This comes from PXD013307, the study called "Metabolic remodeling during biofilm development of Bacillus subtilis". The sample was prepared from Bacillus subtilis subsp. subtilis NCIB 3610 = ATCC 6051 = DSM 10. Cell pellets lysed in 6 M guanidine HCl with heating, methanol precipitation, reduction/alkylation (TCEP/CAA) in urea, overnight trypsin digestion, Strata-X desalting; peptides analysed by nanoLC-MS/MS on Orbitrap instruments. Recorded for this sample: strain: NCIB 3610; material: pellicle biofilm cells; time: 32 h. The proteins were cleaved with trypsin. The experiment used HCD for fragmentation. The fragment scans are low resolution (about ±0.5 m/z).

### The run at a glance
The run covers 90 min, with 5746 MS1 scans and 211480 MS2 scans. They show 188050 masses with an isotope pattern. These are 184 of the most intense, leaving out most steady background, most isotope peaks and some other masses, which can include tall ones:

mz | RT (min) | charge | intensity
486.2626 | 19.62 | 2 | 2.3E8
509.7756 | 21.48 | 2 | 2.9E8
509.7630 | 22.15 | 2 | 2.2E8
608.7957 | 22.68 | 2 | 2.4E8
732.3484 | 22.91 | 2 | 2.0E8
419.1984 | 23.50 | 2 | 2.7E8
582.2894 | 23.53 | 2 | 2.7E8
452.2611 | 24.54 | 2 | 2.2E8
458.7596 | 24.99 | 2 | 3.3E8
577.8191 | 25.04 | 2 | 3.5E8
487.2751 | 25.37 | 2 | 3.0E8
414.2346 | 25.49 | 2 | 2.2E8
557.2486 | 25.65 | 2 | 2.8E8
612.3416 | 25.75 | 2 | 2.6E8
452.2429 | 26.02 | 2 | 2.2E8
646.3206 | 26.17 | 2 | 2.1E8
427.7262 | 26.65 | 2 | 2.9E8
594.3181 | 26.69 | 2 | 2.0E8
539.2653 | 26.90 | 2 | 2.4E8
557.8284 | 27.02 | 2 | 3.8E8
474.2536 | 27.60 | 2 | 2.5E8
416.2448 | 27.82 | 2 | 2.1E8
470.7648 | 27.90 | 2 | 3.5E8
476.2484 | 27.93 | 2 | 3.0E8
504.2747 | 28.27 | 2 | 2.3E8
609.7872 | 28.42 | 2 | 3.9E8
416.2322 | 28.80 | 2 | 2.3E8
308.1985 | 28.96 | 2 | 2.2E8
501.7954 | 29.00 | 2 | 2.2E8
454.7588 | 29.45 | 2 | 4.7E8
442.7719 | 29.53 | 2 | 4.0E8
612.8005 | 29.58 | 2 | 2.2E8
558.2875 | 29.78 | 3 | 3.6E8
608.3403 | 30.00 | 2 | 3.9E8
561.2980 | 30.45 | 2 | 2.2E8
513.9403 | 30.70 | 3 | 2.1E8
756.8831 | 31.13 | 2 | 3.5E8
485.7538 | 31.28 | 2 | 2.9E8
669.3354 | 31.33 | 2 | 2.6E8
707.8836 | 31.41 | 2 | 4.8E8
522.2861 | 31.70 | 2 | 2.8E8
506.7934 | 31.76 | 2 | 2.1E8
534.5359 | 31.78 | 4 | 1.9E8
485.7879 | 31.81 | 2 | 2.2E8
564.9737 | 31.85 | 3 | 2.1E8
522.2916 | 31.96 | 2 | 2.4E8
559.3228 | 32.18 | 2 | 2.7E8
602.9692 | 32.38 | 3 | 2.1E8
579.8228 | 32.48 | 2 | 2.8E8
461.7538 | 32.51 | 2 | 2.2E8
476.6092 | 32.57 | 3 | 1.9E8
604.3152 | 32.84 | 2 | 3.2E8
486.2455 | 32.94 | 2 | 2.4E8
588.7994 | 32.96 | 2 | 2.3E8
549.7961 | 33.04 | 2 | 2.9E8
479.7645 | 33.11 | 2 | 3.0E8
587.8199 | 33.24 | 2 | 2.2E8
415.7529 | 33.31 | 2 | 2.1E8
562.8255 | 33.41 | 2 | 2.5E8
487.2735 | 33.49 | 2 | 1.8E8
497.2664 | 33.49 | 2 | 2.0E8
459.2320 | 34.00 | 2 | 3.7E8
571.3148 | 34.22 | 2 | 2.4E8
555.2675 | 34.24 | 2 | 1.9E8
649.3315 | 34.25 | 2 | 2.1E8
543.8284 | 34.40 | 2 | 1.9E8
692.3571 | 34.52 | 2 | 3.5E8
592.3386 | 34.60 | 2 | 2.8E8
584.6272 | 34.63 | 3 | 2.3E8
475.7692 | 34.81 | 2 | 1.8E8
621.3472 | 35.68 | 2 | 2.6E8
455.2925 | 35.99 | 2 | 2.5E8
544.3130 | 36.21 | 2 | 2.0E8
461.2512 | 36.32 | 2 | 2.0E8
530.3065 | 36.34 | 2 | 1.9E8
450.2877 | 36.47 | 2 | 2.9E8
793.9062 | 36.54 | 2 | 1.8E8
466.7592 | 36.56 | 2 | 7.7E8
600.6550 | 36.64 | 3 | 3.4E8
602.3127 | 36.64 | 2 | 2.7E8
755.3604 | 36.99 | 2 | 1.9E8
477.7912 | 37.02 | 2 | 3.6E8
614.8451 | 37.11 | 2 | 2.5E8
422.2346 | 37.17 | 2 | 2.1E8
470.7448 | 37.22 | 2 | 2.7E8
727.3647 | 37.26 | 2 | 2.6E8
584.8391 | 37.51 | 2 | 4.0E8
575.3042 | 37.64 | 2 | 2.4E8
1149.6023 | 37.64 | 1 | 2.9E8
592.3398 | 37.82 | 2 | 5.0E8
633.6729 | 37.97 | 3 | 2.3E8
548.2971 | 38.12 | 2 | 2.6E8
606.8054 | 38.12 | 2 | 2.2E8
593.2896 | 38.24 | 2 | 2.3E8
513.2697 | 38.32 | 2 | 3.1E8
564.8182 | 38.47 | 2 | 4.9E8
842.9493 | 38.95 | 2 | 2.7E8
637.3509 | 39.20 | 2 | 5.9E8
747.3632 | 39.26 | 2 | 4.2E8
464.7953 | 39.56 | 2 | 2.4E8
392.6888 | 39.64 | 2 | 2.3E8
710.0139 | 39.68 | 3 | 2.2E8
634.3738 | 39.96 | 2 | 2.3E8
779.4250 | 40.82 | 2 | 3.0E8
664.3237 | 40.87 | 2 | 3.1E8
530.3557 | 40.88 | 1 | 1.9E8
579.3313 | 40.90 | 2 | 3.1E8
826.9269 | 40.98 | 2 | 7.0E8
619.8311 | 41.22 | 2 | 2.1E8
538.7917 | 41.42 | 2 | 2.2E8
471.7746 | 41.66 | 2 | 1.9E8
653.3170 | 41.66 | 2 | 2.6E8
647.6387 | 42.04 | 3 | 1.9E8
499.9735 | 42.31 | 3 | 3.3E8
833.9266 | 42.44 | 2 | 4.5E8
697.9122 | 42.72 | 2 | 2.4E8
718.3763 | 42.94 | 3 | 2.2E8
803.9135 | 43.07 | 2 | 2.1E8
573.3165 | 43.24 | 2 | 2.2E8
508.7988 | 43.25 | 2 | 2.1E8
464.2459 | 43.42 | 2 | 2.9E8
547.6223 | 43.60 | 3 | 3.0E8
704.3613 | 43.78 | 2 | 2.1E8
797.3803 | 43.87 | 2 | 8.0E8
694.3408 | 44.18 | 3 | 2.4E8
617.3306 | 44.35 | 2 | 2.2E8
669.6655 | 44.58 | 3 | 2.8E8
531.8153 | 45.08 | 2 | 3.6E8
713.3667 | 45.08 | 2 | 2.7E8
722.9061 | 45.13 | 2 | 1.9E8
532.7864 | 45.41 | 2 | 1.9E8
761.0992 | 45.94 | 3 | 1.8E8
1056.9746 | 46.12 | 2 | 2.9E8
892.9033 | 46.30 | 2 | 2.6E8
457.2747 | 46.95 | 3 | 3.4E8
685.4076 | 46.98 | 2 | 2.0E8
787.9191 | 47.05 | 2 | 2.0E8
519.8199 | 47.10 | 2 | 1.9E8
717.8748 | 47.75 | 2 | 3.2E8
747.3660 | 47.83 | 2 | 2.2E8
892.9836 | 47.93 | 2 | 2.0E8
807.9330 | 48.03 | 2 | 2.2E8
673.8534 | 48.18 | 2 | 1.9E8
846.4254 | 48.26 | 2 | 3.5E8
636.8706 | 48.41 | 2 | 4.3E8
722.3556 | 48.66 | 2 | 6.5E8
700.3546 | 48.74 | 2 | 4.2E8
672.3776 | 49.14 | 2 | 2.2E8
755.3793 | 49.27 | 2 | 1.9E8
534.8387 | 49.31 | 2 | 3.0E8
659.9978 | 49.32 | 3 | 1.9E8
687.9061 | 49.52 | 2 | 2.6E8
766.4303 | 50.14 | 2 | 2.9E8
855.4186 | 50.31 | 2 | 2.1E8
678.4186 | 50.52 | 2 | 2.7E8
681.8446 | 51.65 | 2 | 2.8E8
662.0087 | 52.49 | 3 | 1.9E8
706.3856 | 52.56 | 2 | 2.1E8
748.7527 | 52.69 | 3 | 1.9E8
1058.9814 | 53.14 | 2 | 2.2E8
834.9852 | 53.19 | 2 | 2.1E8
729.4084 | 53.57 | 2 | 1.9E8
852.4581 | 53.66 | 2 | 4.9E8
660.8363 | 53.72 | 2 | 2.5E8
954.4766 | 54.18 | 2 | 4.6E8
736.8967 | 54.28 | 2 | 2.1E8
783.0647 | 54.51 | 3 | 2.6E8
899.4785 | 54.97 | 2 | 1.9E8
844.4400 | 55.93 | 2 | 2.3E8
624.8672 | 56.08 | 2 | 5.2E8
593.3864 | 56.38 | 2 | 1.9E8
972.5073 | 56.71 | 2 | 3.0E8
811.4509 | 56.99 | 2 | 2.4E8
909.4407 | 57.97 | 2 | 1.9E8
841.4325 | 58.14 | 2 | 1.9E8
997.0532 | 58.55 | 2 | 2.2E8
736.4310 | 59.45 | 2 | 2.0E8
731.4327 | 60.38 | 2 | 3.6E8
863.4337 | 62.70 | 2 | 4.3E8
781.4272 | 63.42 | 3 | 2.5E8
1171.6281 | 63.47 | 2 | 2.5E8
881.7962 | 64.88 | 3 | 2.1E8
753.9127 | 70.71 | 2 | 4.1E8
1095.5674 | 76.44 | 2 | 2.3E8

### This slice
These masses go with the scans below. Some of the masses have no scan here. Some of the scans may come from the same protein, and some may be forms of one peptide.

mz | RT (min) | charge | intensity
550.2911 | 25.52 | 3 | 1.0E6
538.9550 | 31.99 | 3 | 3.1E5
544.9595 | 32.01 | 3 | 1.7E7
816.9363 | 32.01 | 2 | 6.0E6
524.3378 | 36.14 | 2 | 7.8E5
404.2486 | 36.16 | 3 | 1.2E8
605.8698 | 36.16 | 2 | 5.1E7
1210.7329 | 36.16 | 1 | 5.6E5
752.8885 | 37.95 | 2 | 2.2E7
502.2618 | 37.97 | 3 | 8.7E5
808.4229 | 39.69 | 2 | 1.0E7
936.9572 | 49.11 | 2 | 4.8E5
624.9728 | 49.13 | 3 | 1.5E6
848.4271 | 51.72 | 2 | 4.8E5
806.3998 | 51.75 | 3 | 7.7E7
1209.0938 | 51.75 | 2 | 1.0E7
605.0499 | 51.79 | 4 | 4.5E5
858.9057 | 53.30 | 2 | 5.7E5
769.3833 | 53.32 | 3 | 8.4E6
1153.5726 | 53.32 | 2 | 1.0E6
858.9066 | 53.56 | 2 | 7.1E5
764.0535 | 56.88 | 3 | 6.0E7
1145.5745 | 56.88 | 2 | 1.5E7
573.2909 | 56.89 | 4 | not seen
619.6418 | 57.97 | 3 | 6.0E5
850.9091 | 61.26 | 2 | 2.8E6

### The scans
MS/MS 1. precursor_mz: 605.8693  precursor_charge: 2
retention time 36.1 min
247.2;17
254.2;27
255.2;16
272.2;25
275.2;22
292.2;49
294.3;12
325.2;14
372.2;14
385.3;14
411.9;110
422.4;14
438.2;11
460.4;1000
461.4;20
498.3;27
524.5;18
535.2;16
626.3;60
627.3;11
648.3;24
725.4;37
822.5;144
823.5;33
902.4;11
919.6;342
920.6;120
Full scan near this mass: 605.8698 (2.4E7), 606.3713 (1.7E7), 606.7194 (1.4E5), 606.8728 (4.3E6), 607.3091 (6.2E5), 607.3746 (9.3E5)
Interpretation: YKPPVQLIPR
Posterior probability: 99%
Protein: Pulcherriminic acid synthase (cypX, O34926)
Fragment annotation:
254.2,y2-H2O+
272.2,y2+
275.2,b2-NH3+
292.2,b2+
411.9,y7++
460.4,y8++
498.3,y4+
626.3,y5+
627.3,y5+ 13C
725.4,y6+
822.5,y7+
823.5,y7+ 13C
919.6,y8+
920.6,y8+ 13C

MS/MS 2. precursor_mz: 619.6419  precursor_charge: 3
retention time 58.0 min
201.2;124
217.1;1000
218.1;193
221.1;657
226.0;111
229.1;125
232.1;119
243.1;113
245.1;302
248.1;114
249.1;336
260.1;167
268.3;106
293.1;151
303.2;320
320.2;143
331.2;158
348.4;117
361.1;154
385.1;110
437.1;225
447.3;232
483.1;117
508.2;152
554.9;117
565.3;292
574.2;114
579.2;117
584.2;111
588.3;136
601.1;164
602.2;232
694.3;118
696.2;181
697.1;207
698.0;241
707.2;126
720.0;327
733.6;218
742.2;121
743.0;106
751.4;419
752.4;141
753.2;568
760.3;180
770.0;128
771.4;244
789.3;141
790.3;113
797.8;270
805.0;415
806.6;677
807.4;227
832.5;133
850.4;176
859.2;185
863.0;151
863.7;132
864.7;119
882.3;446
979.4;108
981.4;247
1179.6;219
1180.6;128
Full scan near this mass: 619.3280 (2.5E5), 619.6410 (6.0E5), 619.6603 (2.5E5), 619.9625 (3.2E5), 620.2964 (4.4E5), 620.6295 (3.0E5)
Interpretation: TFAVC[+57.0215]VTMDMLGLDKR
Posterior probability: 99%
Protein: Pulcherriminic acid synthase (cypX, O34926)
Fragment annotation:
221.1,a2+
249.1,b2+
303.2,y2+
320.2,b3+
579.2,b5+
588.3,y5+
720.0,y12++
805.0,y14++
832.5,y7+
1179.6,y10+
1180.6,y10+ 13C

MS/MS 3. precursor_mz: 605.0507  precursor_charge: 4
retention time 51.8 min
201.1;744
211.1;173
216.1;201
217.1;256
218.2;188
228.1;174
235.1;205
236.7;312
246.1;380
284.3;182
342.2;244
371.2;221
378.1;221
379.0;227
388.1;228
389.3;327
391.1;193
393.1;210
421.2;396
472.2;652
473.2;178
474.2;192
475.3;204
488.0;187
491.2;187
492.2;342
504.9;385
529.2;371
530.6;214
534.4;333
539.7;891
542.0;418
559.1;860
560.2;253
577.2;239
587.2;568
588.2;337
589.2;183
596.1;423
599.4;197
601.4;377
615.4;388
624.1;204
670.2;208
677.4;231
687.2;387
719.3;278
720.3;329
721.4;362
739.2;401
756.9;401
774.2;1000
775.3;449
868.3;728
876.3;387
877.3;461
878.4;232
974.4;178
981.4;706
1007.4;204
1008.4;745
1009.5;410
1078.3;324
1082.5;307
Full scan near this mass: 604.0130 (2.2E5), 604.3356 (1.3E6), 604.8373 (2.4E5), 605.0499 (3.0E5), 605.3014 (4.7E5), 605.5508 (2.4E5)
Interpretation: ISEWHSGVADFITSISQSPEAR
Posterior probability: 90%
Protein: Pulcherriminic acid synthase (cypX, O34926)
Fragment annotation:
201.1,b2+
228.1,y2-H2O+
236.7,y4++
246.1,y2+
472.2,y4+
473.2,y4+ 13C
559.1,y5+
560.2,y5+ 13C
615.4,b11++
670.2,y6-NH3+
687.2,y6+
774.2,y7+
775.3,y7+ 13C
974.4,y9+
1082.5,b10+

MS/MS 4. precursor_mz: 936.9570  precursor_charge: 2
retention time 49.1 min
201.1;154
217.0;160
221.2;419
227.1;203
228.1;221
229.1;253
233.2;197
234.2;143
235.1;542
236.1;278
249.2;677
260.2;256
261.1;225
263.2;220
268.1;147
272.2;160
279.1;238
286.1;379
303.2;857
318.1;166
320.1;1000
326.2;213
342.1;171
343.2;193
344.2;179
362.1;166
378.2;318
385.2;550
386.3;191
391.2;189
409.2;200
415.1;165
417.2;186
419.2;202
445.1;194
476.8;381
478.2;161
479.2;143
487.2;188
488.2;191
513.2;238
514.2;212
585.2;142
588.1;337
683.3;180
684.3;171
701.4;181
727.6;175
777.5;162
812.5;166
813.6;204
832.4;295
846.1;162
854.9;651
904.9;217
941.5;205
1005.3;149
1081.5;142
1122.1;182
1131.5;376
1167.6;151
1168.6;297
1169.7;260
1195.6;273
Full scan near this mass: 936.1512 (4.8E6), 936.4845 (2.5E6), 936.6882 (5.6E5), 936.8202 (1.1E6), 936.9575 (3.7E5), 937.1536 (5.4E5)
Against scan 2, this peptide measures about 16.00 Da heavier. Shared peaks include scan 2's b2+, b3+, y2+ and y7+. Shifted by that mass: scan 2's y10+ to 1195.6.
Interpretation: TFAVC[+57.0215]VTM[+15.9949]DMLGLDKR
Posterior probability: 95%
Protein: Pulcherriminic acid synthase (cypX, O34926)
Fragment annotation:
221.2,a2+
249.2,b2+
286.1,y2-NH3+
303.2,y2+
320.1,b3+
391.2,a4+
419.2,b4+
701.4,y6+
777.5,y13++
832.4,y7+
1195.6,y10+

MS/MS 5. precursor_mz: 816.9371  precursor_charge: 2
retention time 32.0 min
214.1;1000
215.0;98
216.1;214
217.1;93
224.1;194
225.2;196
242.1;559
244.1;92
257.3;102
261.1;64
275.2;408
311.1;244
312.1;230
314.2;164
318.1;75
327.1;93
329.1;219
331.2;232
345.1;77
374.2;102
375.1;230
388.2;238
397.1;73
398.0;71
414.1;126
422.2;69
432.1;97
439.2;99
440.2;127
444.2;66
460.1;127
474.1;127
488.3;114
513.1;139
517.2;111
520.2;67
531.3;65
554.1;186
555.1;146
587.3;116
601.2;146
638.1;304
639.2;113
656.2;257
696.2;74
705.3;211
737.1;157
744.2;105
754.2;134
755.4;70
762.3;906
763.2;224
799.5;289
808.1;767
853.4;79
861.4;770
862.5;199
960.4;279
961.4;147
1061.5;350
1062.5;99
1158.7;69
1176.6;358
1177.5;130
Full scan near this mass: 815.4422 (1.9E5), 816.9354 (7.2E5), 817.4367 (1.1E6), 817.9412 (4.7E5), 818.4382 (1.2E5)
Interpretation: QLSQDTVVGGMEIKK
Posterior probability: 99%
Protein: Pulcherriminic acid synthase (cypX, O34926)
Fragment annotation:
214.1,a2+
224.1,b2-H2O+
242.1,b2+
275.2,y2+
311.1,b3-H2O+
329.1,b3+
388.2,y3+
422.2,y8-H2O++
439.2,b4-H2O+
440.2,b4-NH3+
517.2,y4+
531.3,y10++
554.1,b5-H2O+
656.2,b6-NH3+
696.2,y13++
705.3,y6+
762.3,y7+
763.2,y7+ 13C
808.1,prec-H2O++
853.4,b8-H2O+
861.4,y8+
862.5,y8+ 13C
960.4,y9+
961.4,y9+ 13C
1061.5,y10+
1062.5,y10+ 13C
1158.7,y11-H2O+
1176.6,y11+
1177.5,y11+ 13C

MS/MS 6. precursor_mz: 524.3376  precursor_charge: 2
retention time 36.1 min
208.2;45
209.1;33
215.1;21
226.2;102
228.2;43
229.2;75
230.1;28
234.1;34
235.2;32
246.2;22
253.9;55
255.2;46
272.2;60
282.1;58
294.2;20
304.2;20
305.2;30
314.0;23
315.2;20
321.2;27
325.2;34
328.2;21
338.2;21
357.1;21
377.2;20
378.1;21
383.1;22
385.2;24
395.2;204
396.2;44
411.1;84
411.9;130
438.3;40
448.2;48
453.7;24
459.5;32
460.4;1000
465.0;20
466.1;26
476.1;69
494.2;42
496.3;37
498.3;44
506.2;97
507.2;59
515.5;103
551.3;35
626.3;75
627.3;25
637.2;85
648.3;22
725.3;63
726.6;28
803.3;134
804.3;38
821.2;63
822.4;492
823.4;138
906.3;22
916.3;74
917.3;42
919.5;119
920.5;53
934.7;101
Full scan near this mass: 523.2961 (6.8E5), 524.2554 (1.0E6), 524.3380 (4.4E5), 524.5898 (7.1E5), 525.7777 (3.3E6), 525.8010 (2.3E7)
Against scan 1, the neutral mass is about 163.06 Da lighter. The two peak together, so the shorter may have broken off the longer in the ion source. Recurring here: scan 1's y2+, y4+, y5+, y6+, y7+, y7++, y8+ and y8++.
Interpretation: KPPVQLIPR
Posterior probability: 99%
Protein: Pulcherriminic acid synthase (cypX, O34926)
Fragment annotation:
208.2,b2-H2O+
226.2,b2+
272.2,y2+
305.2,b3-H2O+
385.2,y3+
411.9,y7++
460.4,y8++
498.3,y4+
515.5,prec-H2O++
626.3,y5+
627.3,y5+ 13C
725.3,y6+
822.4,y7+
823.4,y7+ 13C
919.5,y8+
920.5,y8+ 13C

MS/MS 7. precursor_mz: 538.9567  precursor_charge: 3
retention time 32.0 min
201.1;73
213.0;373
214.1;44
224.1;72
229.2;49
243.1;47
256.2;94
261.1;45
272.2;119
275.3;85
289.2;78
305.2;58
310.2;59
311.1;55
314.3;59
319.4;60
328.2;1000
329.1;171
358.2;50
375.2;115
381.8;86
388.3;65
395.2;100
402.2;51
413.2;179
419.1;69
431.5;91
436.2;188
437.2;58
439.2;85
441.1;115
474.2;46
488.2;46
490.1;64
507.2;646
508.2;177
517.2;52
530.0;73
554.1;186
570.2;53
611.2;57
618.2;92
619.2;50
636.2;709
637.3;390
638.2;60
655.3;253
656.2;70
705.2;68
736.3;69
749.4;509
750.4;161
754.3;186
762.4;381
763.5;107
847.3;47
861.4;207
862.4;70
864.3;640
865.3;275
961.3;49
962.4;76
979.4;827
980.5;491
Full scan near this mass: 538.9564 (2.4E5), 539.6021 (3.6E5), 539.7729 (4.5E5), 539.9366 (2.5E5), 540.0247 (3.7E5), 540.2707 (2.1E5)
Interpretation: QLSQDT[-18.0106]VVGGMEIKK
Posterior probability: 45%
Alternatives: QLSQD[-18.0106]TVVGGMEIKK, 35%; QLS[-18.0106]QDTVVGGMEIKK, 5%
Protein: Pulcherriminic acid synthase (cypX, O34926)
Fragment annotation for the first candidate:
224.1,b2-H2O+
275.3,y2+
328.2,b6++
381.8,y7++
388.3,y3+
431.5,y8++
439.2,b4-H2O+
517.2,y4+
554.1,b5-H2O+
655.3,b6+
656.2,b6+ 13C
754.3,b7+
762.4,y7+
763.5,y7+ 13C
861.4,y8+
862.4,y8+ 13C

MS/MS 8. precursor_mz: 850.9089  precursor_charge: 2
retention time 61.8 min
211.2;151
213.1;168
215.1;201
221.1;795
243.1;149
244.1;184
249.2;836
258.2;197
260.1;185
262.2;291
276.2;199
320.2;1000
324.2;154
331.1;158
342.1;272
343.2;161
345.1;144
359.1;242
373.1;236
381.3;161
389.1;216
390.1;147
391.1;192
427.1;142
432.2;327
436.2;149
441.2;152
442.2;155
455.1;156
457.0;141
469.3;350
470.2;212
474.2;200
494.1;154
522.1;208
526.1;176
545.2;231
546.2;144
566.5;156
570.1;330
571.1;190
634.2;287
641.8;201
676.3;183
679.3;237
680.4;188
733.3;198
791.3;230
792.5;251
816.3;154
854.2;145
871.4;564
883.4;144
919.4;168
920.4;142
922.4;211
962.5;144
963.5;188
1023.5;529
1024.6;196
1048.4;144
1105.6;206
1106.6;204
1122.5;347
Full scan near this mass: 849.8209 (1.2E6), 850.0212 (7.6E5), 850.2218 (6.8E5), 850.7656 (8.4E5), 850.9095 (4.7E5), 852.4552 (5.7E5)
Relative to scan 2, the neutral mass is about 156.10 Da lighter. Shared peaks include that scan's b2+ and b3+. Shifted by that mass, divided by the ion's charge: that scan's y5+ to 432.2 (y4+ here), y7+ to 676.3 (y6+ here), y10+ to 1023.5 (y9+ here), y12++ to 641.8 (y11++ here).
Interpretation: TFAVC[+57.0215]VTMDMLGLDK
Posterior probability: 99%
Protein: Pulcherriminic acid synthase (cypX, O34926)
Fragment annotation:
221.1,a2+
244.1,y2-H2O+
249.2,b2+
262.2,y2+
320.2,b3+
391.1,a4+
432.2,y4+
545.2,y5+
641.8,y11++
676.3,y6+
791.3,y7+
922.4,y8+
1023.5,y9+
1024.6,y9+ 13C
1105.6,y10-NH3+
1122.5,y10+

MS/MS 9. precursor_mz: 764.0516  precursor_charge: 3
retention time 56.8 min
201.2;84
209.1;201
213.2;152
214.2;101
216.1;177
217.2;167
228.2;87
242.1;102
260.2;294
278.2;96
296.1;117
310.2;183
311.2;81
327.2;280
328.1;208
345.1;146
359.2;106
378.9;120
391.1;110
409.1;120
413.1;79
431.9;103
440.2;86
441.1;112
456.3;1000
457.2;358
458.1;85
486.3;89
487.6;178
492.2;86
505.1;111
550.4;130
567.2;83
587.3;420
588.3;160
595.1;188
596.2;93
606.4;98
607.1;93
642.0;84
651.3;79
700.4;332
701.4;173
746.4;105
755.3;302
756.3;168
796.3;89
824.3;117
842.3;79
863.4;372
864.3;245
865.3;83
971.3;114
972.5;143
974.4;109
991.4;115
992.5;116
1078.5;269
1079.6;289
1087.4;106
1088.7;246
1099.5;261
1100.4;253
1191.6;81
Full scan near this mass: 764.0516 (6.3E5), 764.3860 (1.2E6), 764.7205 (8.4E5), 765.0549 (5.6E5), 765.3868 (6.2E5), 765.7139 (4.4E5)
Interpretation: AHSLWC[+57.0215]SEQLSQYLMPVIK
Posterior probability: 99%
Protein: Pulcherriminic acid synthase (cypX, O34926)
Fragment annotation:
209.1,b2+
242.1,y2-H2O+
260.2,y2+
296.1,b3+
359.2,y3+
391.1,b4-H2O+
409.1,b4+
456.3,y4+
457.2,y4+ 13C
486.3,b8++
550.4,b9++
587.3,y5+
588.3,y5+ 13C
651.3,y11-H2O++
700.4,y6+
701.4,y6+ 13C
755.3,b6+
756.3,b6+ 13C
796.3,b13++
824.3,b7-H2O+
842.3,b7+
863.4,y7+
864.3,y7+ 13C
971.3,b8+
974.4,y8-NH3+
1078.5,y9+
1099.5,b9+
1191.6,y10+

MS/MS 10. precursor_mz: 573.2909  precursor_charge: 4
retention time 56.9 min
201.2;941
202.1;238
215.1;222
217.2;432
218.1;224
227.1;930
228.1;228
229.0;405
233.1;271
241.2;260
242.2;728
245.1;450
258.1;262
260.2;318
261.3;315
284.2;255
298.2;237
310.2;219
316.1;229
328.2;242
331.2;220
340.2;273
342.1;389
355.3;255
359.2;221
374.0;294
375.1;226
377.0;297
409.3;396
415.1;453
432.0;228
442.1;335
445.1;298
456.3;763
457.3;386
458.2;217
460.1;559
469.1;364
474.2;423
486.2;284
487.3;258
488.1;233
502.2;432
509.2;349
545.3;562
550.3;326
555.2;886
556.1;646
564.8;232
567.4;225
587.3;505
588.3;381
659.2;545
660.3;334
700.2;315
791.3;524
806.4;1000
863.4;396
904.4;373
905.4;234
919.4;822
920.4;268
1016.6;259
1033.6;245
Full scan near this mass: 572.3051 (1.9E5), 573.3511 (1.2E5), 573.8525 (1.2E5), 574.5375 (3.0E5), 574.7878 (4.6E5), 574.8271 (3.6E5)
The same neutral mass as scan 9, in a different charge state and at about the same time. Recurring here: that scan's b8++, b9++, y2+, y3+, y4+, y5+, y6+ and y7+.
Interpretation: AHSLWC[+57.0215]SEQLSQYLMPVIK
Posterior probability: 99%
Protein: Pulcherriminic acid synthase (cypX, O34926)
Fragment annotation:
260.2,y2+
298.2,b5++
359.2,y3+
409.3,b4+
456.3,y4+
486.2,b8++
550.3,b9++
587.3,y5+
700.2,y6+
863.4,y7+

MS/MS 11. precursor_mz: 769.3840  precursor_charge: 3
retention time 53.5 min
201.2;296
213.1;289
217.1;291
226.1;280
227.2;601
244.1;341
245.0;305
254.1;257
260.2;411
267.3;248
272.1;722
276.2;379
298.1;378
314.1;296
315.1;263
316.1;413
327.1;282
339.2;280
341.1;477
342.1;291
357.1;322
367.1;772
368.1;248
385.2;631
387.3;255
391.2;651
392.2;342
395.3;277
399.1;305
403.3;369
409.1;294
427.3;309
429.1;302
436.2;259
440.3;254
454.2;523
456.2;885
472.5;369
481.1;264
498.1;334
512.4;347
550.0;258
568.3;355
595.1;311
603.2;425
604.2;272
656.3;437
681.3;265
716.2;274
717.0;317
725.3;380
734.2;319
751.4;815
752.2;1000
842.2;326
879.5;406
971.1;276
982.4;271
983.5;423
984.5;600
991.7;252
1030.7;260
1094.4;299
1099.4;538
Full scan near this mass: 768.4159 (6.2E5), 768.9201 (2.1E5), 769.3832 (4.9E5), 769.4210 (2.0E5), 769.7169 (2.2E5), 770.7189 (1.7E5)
Relative to scan 10, this peptide measures about 16.00 Da heavier. The peaks in common include that scan's b4+, b5++, b9++, y2+ and y4+. Shifted by that mass: that scan's y5+ to 603.2, y7+ to 879.5.
Interpretation: AHSLWC[+57.0215]SEQLSQYLM[+15.9949]PVIK
Posterior probability: 99%
Protein: Pulcherriminic acid synthase (cypX, O34926)
Fragment annotation:
260.2,y2+
298.1,b5++
391.2,b4-H2O+
409.1,b4+
440.3,y7++
456.2,y4+
550.0,b9++
603.2,y5+
879.5,y7+
1094.4,y9+
1099.4,b9+

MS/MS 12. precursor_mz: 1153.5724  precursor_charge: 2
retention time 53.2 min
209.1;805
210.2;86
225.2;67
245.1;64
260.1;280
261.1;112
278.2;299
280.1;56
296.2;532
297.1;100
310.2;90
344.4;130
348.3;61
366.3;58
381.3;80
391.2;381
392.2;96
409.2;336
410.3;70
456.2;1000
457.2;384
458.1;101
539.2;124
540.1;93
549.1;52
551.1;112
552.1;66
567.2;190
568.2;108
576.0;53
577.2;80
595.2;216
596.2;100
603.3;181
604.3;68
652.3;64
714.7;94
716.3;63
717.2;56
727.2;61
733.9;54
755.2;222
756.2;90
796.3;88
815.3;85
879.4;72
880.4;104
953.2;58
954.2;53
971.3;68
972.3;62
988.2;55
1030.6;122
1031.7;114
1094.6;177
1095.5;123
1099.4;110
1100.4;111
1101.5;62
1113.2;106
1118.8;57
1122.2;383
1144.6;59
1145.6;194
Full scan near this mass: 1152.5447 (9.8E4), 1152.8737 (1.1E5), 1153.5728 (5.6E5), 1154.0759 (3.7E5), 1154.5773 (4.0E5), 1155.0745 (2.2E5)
Same neutral mass as scan 11, in a different charge state and at about the same time. Recurring here: scan 11's b4+, b9+, y2+, y4+, y5+, y7+ and y9+.
Interpretation: AHSLWC[+57.0215]SEQLSQYLM[+15.9949]PVIK
Posterior probability: 99%
Protein: Pulcherriminic acid synthase (cypX, O34926)
Fragment annotation:
209.1,b2+
260.1,y2+
278.2,b3-H2O+
296.2,b3+
391.2,b4-H2O+
392.2,b4-H2O+ 13C
409.2,b4+
410.3,b4+ 13C
456.2,y4+
457.2,y4+ 13C
567.2,a5+
577.2,b5-H2O+
595.2,b5+
596.2,b5+ 13C
603.3,y5+
716.3,y6+
755.2,b6+
756.2,b6+ 13C
879.4,y7+
953.2,b8-H2O+
971.3,b8+
1094.6,y9+
1095.5,y9+ 13C
1099.4,b9+
1144.6,prec-H2O++

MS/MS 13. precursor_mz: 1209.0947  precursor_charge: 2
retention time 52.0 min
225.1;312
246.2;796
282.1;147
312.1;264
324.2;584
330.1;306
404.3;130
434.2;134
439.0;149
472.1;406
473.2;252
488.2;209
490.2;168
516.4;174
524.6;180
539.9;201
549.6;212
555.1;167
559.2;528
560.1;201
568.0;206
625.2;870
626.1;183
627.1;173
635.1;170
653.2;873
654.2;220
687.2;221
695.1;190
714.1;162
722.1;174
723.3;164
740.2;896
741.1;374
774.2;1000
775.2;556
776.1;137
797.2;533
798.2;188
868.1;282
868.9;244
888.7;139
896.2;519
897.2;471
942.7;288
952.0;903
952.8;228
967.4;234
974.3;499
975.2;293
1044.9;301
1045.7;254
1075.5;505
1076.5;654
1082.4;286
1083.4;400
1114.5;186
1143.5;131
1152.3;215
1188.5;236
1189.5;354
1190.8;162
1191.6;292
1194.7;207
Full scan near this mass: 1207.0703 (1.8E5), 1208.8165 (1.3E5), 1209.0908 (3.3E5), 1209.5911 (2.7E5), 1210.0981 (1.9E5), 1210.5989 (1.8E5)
The same neutral mass as scan 3, at another charge and at about the same time. Recurring here: that scan's b10+, y4+, y5+, y6+, y7+ and y9+.
Interpretation: ISEWHSGVADFITSISQSPEAR
Posterior probability: 99%
Protein: Pulcherriminic acid synthase (cypX, O34926)
Fragment annotation:
312.1,b3-H2O+
330.1,b3+
472.1,y4+
488.2,a4+
559.2,y5+
560.1,y5+ 13C
625.2,a5+
635.1,b5-H2O+
653.2,b5+
654.2,b5+ 13C
687.2,y6+
722.1,b6-H2O+
740.2,b6+
741.1,b6+ 13C
774.2,y7+
775.2,y7+ 13C
797.2,b7+
798.2,b7+ 13C
896.2,b8+
967.4,b9+
974.3,y9+
975.2,y9+ 13C
1044.9,y19++
1075.5,y10+
1082.4,b10+
1188.5,y11+

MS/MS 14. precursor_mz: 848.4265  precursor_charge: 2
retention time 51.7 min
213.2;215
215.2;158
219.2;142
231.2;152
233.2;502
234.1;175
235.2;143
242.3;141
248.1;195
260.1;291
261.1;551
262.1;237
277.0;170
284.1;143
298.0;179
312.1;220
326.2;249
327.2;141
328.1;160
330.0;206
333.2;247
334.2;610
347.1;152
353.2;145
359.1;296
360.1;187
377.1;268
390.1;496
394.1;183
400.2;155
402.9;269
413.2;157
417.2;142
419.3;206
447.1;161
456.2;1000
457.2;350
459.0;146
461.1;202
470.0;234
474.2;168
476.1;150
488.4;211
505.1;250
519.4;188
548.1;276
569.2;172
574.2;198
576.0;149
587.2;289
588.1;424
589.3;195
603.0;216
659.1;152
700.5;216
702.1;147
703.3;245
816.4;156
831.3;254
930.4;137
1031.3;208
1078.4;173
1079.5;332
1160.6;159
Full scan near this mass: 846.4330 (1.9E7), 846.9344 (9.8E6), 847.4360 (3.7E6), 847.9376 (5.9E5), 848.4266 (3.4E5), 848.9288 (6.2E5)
Compared with scan 9, the neutral mass is about 594.29 Da lighter. Recurring here: that scan's y2+, y3+, y4+, y5+, y6+ and y9+. Shifted by that mass: that scan's b7+ to 248.1 (b2+ here), b8+ to 377.1 (b3+ here), b9+ to 505.1 (b4+ here).
Interpretation: C[+57.0215]SEQLSQYLMPVIK
Posterior probability: 99%
Protein: Pulcherriminic acid synthase (cypX, O34926)
Fragment annotation:
248.1,b2+
260.1,y2+
359.1,y3+
377.1,b3+
456.2,y4+
457.2,y4+ 13C
505.1,b4+
587.2,y5+
700.5,y6+
1078.4,y9+

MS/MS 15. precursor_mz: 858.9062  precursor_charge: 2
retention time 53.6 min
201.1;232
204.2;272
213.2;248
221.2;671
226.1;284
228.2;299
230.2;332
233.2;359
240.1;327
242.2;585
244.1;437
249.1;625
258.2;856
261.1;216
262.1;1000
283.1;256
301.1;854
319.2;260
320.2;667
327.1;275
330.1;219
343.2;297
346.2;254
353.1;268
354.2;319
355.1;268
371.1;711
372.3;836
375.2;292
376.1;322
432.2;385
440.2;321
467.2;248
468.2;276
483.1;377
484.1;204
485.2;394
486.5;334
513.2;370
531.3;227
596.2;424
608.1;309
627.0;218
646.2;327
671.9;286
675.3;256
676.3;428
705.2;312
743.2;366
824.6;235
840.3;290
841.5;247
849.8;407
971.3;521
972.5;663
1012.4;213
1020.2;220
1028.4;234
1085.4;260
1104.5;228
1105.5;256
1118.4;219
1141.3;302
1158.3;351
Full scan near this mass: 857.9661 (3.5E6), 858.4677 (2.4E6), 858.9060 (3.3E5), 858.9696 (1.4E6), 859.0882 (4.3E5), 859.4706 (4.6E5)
Relative to scan 8, this peptide measures about 15.99 Da heavier. Shared peaks include scan 8's b2+, b3+, y2+, y4+ and y6+.
Interpretation: TFAVC[+57.0215]VTM[+15.9949]DMLGLDK
Posterior probability: 85%
Alternatives: TFAVC[+57.0215]VTMDM[+15.9949]LGLDK, 5%
Protein: Pulcherriminic acid synthase (cypX, O34926)
Fragment annotation for the first candidate:
221.2,a2+
249.1,b2+
262.1,y2+
320.2,b3+
375.2,y3+
432.2,y4+
676.3,y6+
849.8,prec-H2O++

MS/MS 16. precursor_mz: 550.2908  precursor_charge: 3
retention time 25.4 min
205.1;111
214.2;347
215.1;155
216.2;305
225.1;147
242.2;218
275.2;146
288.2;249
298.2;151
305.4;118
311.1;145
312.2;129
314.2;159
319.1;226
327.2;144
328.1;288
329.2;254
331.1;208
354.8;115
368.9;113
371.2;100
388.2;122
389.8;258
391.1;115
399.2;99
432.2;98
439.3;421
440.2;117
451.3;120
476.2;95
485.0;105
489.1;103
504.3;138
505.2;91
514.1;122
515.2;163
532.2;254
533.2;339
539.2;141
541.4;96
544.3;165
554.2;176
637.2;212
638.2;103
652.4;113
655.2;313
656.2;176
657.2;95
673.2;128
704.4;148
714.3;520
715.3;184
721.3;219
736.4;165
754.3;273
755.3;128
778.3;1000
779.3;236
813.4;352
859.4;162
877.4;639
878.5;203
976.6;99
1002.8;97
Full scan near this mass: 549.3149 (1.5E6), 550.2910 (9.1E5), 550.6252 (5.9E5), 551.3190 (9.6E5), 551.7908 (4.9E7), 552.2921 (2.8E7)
Compared with scan 5, this peptide measures about 15.99 Da heavier. Shared peaks include that scan's y2+ and y3+. Moved by the same mass, divided by the ion's charge: that scan's y6+ to 721.3, y7+ to 778.3, y8+ to 877.4, y10++ to 539.2, y13++ to 704.4.
Interpretation: QLSQDTVVGGM[+15.9949]EIKK
Posterior probability: 99%
Protein: Pulcherriminic acid synthase (cypX, O34926)
Fragment annotation:
214.2,a2+
275.2,y2+
311.1,b3-H2O+
388.2,y3+
389.8,y7++
439.3,y8++
539.2,y10++
554.2,b5-H2O+
655.2,b6-H2O+
673.2,b6+
704.4,y13++
721.3,y6+
754.3,b7-H2O+
755.3,b7-H2O+ 13C
778.3,y7+
779.3,y7+ 13C
877.4,y8+
878.5,y8+ 13C

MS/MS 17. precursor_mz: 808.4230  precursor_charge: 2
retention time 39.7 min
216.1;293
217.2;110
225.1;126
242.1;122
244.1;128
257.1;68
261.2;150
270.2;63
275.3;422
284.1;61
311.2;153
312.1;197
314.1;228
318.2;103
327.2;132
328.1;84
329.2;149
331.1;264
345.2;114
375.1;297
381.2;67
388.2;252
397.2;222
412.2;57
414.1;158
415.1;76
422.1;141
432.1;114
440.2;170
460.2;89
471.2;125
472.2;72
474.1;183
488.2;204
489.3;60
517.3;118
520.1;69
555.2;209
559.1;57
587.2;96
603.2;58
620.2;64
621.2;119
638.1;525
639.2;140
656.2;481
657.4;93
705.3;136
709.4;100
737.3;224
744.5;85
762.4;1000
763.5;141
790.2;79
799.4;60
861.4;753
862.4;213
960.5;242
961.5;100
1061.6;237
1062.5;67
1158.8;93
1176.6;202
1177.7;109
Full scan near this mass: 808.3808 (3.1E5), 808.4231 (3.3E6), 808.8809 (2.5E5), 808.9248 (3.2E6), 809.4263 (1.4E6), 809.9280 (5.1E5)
Relative to scan 5, this peptide measures about 17.03 Da lighter. Shared peaks include scan 5's y3+, y4+, y6+, y7+, y8+, y9+, y10+ and y11+. Moved by the same mass: scan 5's b2+ to 225.1, b3+ to 312.1.
Interpretation: [-17.0265]-QLSQDTVVGGMEIKK
Posterior probability: 99%
Protein: Pulcherriminic acid synthase (cypX, O34926)
Fragment annotation:
225.1,b2+
257.1,y2-H2O+
275.3,y2+
284.1,a3+
312.1,b3+
388.2,y3+
412.2,a4+
422.1,b4-H2O+
440.2,b4+
517.3,y4+
555.2,b5+
638.1,b6-H2O+
656.2,b6+
657.4,b6+ 13C
705.3,y6+
737.3,b7-H2O+
762.4,y7+
763.5,y7+ 13C
799.4,prec-H2O++
861.4,y8+
862.4,y8+ 13C
960.5,y9+
961.5,y9+ 13C
1061.6,y10+
1062.5,y10+ 13C
1176.6,y11+
1177.7,y11+ 13C

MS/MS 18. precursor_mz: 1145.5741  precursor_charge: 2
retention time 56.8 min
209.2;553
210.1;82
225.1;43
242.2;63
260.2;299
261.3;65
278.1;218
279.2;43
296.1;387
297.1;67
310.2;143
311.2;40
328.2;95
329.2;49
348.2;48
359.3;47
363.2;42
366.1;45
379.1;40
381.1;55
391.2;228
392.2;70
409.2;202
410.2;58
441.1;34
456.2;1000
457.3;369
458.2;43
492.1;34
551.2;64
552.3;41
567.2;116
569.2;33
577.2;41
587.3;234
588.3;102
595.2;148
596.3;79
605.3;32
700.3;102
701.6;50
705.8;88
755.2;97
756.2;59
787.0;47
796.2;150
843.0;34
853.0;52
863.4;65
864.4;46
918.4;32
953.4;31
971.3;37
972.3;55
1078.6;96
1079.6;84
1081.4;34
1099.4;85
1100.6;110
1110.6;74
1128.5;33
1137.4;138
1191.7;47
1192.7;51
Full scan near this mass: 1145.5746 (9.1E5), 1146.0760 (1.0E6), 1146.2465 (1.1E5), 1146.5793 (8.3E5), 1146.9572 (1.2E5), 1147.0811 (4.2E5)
Same neutral mass as scan 9, at another charge and at about the same time. Shared peaks include that scan's y2+, y3+, y4+, y5+, y6+, y7+, y9+ and y10+.
Interpretation: AHSLWC[+57.0215]SEQLSQYLMPVIK
Posterior probability: 99%
Protein: Pulcherriminic acid synthase (cypX, O34926)
Fragment annotation:
209.2,b2+
242.2,y2-H2O+
260.2,y2+
278.1,b3-H2O+
296.1,b3+
359.3,y3+
381.1,a4+
391.2,b4-H2O+
409.2,b4+
410.2,b4+ 13C
456.2,y4+
457.3,y4+ 13C
567.2,a5+
577.2,b5-H2O+
587.3,y5+
588.3,y5+ 13C
595.2,b5+
700.3,y6+
755.2,b6+
756.2,b6+ 13C
863.4,y7+
864.4,y7+ 13C
953.4,b8-H2O+
971.3,b8+
1078.6,y9+
1081.4,b9-H2O+
1099.4,b9+
1191.7,y10+

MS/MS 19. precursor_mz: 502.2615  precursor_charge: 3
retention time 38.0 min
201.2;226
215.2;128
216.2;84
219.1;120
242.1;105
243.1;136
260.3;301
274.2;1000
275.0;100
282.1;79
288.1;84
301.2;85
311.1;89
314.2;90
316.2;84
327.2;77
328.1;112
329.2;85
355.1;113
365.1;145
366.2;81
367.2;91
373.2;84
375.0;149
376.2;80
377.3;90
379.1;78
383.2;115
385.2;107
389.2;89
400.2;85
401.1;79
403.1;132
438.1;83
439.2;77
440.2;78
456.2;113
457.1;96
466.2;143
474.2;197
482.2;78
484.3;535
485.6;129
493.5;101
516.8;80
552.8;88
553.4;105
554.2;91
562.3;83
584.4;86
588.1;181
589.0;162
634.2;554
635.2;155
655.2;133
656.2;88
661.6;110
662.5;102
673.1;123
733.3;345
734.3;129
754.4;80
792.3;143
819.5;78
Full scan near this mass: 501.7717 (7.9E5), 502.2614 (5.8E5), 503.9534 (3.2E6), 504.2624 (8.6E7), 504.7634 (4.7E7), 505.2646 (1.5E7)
Against scan 5, the neutral mass is about 128.10 Da lighter. Shifted by that mass: scan 5's y3+ to 260.3 (y2+ here), y4+ to 389.2 (y3+ here), y7+ to 634.2 (y6+ here), y8+ to 733.3 (y7+ here).
Interpretation: QLSQDTVVGGMEIK
Posterior probability: 99%
Protein: Pulcherriminic acid synthase (cypX, O34926)
Fragment annotation:
242.1,b2+ or y2-H2O+
243.1,y2-NH3+
260.3,y2+
367.2,y7++
389.2,y3+
440.2,b4-NH3+
484.3,b10-H2O++
493.5,b10++
634.2,y6+
635.2,y6+ 13C
655.2,b6-H2O+
673.1,b6+
733.3,y7+
734.3,y7+ 13C
754.4,b7-H2O+

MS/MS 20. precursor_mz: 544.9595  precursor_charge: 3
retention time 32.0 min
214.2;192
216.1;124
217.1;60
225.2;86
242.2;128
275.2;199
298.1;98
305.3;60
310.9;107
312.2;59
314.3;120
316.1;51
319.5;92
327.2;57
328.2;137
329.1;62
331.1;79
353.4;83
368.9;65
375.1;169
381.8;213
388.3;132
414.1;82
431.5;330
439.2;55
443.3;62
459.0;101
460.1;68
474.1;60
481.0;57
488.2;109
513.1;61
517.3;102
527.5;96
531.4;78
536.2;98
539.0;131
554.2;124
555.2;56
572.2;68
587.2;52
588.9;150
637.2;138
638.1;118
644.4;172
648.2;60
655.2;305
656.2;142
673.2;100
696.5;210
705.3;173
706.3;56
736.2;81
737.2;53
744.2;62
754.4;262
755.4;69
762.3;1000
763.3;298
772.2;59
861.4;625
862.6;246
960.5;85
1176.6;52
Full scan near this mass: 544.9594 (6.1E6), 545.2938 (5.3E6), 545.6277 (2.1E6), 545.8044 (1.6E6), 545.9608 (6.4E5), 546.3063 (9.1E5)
The same neutral mass as scan 5, at another charge and at about the same time. Recurring here: that scan's y4+, y6+, y7+, y8+, y9+, y10++, y11+ and y13++.
Interpretation: QLSQDTVVGGMEIKK
Posterior probability: 99%
Protein: Pulcherriminic acid synthase (cypX, O34926)
Fragment annotation:
214.2,a2+
225.2,b2-NH3+
242.2,b2+
275.2,y2+
312.2,b3-NH3+
353.4,y6++
381.8,y7++
388.3,y3+
431.5,y8++
439.2,b4-H2O+
481.0,y9++
517.3,y4+
531.4,y10++
539.0,prec-H2O+++
554.2,b5-H2O+
572.2,b5+
588.9,y11++
648.2,y5+
655.2,b6-H2O+
656.2,b6-H2O+ 13C
673.2,b6+
696.5,y13++
705.3,y6+
706.3,y6+ 13C
754.4,b7-H2O+
755.4,b7-H2O+ 13C
762.3,y7+
763.3,y7+ 13C
772.2,b7+
861.4,y8+
862.6,y8+ 13C
960.5,y9+
1176.6,y11+

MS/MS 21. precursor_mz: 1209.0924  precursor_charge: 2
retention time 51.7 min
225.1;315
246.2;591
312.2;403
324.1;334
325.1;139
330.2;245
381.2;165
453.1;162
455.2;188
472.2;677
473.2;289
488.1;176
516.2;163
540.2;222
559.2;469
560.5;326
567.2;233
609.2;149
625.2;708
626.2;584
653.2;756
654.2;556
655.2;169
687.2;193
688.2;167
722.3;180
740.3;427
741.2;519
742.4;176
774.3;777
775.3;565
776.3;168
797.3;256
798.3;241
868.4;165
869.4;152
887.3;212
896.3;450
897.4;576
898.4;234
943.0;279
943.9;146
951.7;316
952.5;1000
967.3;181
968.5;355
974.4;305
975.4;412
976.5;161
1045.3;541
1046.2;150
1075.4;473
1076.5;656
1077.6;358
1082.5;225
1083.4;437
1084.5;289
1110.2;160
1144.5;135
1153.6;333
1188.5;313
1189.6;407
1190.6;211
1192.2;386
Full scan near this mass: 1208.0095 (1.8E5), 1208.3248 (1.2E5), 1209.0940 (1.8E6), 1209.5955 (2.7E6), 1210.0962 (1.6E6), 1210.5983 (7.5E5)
Same neutral mass as scan 3, in a different charge state and at about the same time. Recurring here: that scan's b10+, y2+, y4+, y5+, y6+, y7+ and y9+.
Interpretation: ISEWHSGVADFITSISQSPEAR
Posterior probability: 99%
Protein: Pulcherriminic acid synthase (cypX, O34926)
Fragment annotation:
246.2,y2+
312.2,b3-H2O+
330.2,b3+
455.2,y4-NH3+
472.2,y4+
473.2,y4+ 13C
488.1,a4+
516.2,b4+
559.2,y5+
625.2,a5+
653.2,b5+
687.2,y6+
722.3,b6-H2O+
740.3,b6+
774.3,y7+
797.3,b7+
868.4,a8+
887.3,y8+
896.3,b8+
951.7,y18++
967.3,b9+
974.4,y9+
1075.4,y10+
1082.5,b10+
1188.5,y11+

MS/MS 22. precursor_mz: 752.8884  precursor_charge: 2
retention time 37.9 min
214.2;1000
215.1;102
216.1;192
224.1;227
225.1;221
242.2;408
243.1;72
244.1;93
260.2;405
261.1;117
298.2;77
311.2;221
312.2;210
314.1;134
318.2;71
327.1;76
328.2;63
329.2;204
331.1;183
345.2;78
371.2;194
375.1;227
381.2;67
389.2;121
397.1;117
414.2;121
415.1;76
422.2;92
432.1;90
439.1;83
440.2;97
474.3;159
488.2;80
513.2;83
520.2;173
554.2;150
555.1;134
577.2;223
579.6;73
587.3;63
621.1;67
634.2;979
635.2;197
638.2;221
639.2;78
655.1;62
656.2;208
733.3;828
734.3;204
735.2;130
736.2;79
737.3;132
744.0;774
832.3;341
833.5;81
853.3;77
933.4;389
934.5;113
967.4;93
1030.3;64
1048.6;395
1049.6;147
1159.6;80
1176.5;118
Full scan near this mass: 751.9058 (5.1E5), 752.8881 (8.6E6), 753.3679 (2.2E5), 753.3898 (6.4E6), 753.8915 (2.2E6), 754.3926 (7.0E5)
The same neutral mass as scan 19, at another charge and at about the same time. The peaks in common include that scan's y2+, y3+, y6+ and y7+.
Interpretation: QLSQDTVVGGMEIK
Posterior probability: 99%
Protein: Pulcherriminic acid synthase (cypX, O34926)
Fragment annotation:
214.2,a2+
224.1,b2-H2O+
242.2,b2+ or y2-H2O+
260.2,y2+
311.2,b3-H2O+
329.2,b3+
371.2,y3-H2O+
389.2,y3+
439.1,b4-H2O+
440.2,b4-NH3+
520.2,y4+
554.2,b5-H2O+
577.2,y5+
634.2,y6+
635.2,y6+ 13C
655.1,b6-H2O+
656.2,b6-NH3+
733.3,y7+
734.3,y7+ 13C
744.0,prec-H2O++
832.3,y8+
833.5,y8+ 13C
853.3,b8-H2O+
933.4,y9+
934.5,y9+ 13C
967.4,b10-H2O+
1030.3,y10-H2O+
1048.6,y10+
1049.6,y10+ 13C
1176.5,y11+

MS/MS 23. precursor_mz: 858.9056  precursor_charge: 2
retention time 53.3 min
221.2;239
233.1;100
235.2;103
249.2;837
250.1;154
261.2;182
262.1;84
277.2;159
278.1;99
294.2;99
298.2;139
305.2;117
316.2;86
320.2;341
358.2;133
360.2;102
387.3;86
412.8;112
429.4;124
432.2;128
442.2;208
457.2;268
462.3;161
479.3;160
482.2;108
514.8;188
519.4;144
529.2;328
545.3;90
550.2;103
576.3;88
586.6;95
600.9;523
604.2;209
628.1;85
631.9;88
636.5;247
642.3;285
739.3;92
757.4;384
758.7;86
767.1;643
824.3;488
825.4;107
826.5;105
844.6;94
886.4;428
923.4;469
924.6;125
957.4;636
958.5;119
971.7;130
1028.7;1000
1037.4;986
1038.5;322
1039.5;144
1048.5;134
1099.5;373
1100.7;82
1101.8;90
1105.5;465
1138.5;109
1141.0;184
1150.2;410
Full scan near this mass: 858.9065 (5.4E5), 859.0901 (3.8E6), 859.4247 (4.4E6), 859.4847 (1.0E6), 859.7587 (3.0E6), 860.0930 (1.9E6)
Same precursor as scan 15 and at about the same time. The peaks in common include that scan's b2+, b3+ and y4+.
Interpretation: TFAVC[+57.0215]VTM[+15.9949]DMLGLDK
Posterior probability: 50%
Alternatives: TFAVC[+57.0215]VTMDM[+15.9949]LGLDK, 35%
Protein: Pulcherriminic acid synthase (cypX, O34926)
Fragment annotation for the first candidate:
221.2,a2+
249.2,b2+
320.2,b3+
358.2,y3-NH3+
432.2,y4+
545.3,y5+
1138.5,y10+

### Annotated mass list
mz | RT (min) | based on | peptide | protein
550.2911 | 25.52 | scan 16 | QLSQDTVVGGM[+15.9949]EIKK | cypX
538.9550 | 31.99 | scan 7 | QLSQDT[-18.0106]VVGGMEIKK (site uncertain) | cypX
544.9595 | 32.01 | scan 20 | QLSQDTVVGGMEIKK | cypX
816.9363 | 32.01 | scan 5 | QLSQDTVVGGMEIKK | cypX
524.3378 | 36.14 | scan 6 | KPPVQLIPR | cypX
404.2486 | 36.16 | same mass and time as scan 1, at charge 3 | YKPPVQLIPR | cypX
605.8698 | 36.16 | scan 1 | YKPPVQLIPR | cypX
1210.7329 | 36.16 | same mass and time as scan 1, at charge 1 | YKPPVQLIPR | cypX
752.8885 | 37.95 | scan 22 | QLSQDTVVGGMEIK | cypX
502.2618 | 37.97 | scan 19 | QLSQDTVVGGMEIK | cypX
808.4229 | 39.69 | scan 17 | [-17.0265]-QLSQDTVVGGMEIKK | cypX
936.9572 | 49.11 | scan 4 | TFAVC[+57.0215]VTM[+15.9949]DMLGLDKR | cypX
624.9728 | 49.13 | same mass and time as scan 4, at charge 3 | TFAVC[+57.0215]VTM[+15.9949]DMLGLDKR | cypX
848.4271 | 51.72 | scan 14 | C[+57.0215]SEQLSQYLMPVIK | cypX
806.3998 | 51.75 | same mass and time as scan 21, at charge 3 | ISEWHSGVADFITSISQSPEAR | cypX
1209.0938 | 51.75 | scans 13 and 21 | ISEWHSGVADFITSISQSPEAR | cypX
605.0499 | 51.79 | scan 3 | ISEWHSGVADFITSISQSPEAR | cypX
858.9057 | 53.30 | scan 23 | TFAVC[+57.0215]VTM[+15.9949]DMLGLDK (site uncertain) | cypX
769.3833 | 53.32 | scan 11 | AHSLWC[+57.0215]SEQLSQYLM[+15.9949]PVIK | cypX
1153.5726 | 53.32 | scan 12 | AHSLWC[+57.0215]SEQLSQYLM[+15.9949]PVIK | cypX
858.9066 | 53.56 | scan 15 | TFAVC[+57.0215]VTM[+15.9949]DMLGLDK (site uncertain) | cypX
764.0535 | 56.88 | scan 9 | AHSLWC[+57.0215]SEQLSQYLMPVIK | cypX
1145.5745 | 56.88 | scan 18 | AHSLWC[+57.0215]SEQLSQYLMPVIK | cypX
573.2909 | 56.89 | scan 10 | AHSLWC[+57.0215]SEQLSQYLMPVIK | cypX
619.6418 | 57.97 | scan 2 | TFAVC[+57.0215]VTMDMLGLDKR | cypX
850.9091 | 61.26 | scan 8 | TFAVC[+57.0215]VTMDMLGLDK | cypX

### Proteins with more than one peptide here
- Scans 1, 2, 3, 4, 5, 6, 7, 8, 9, 10, 11, 12, 13, 14, 15, 16, 17, 18, 19, 20, 21, 22 and 23: 9 peptides of Pulcherriminic acid synthase (cypX, O34926). These scans cover residues 134-149, 154-194 and 276-300 of its 405 residues.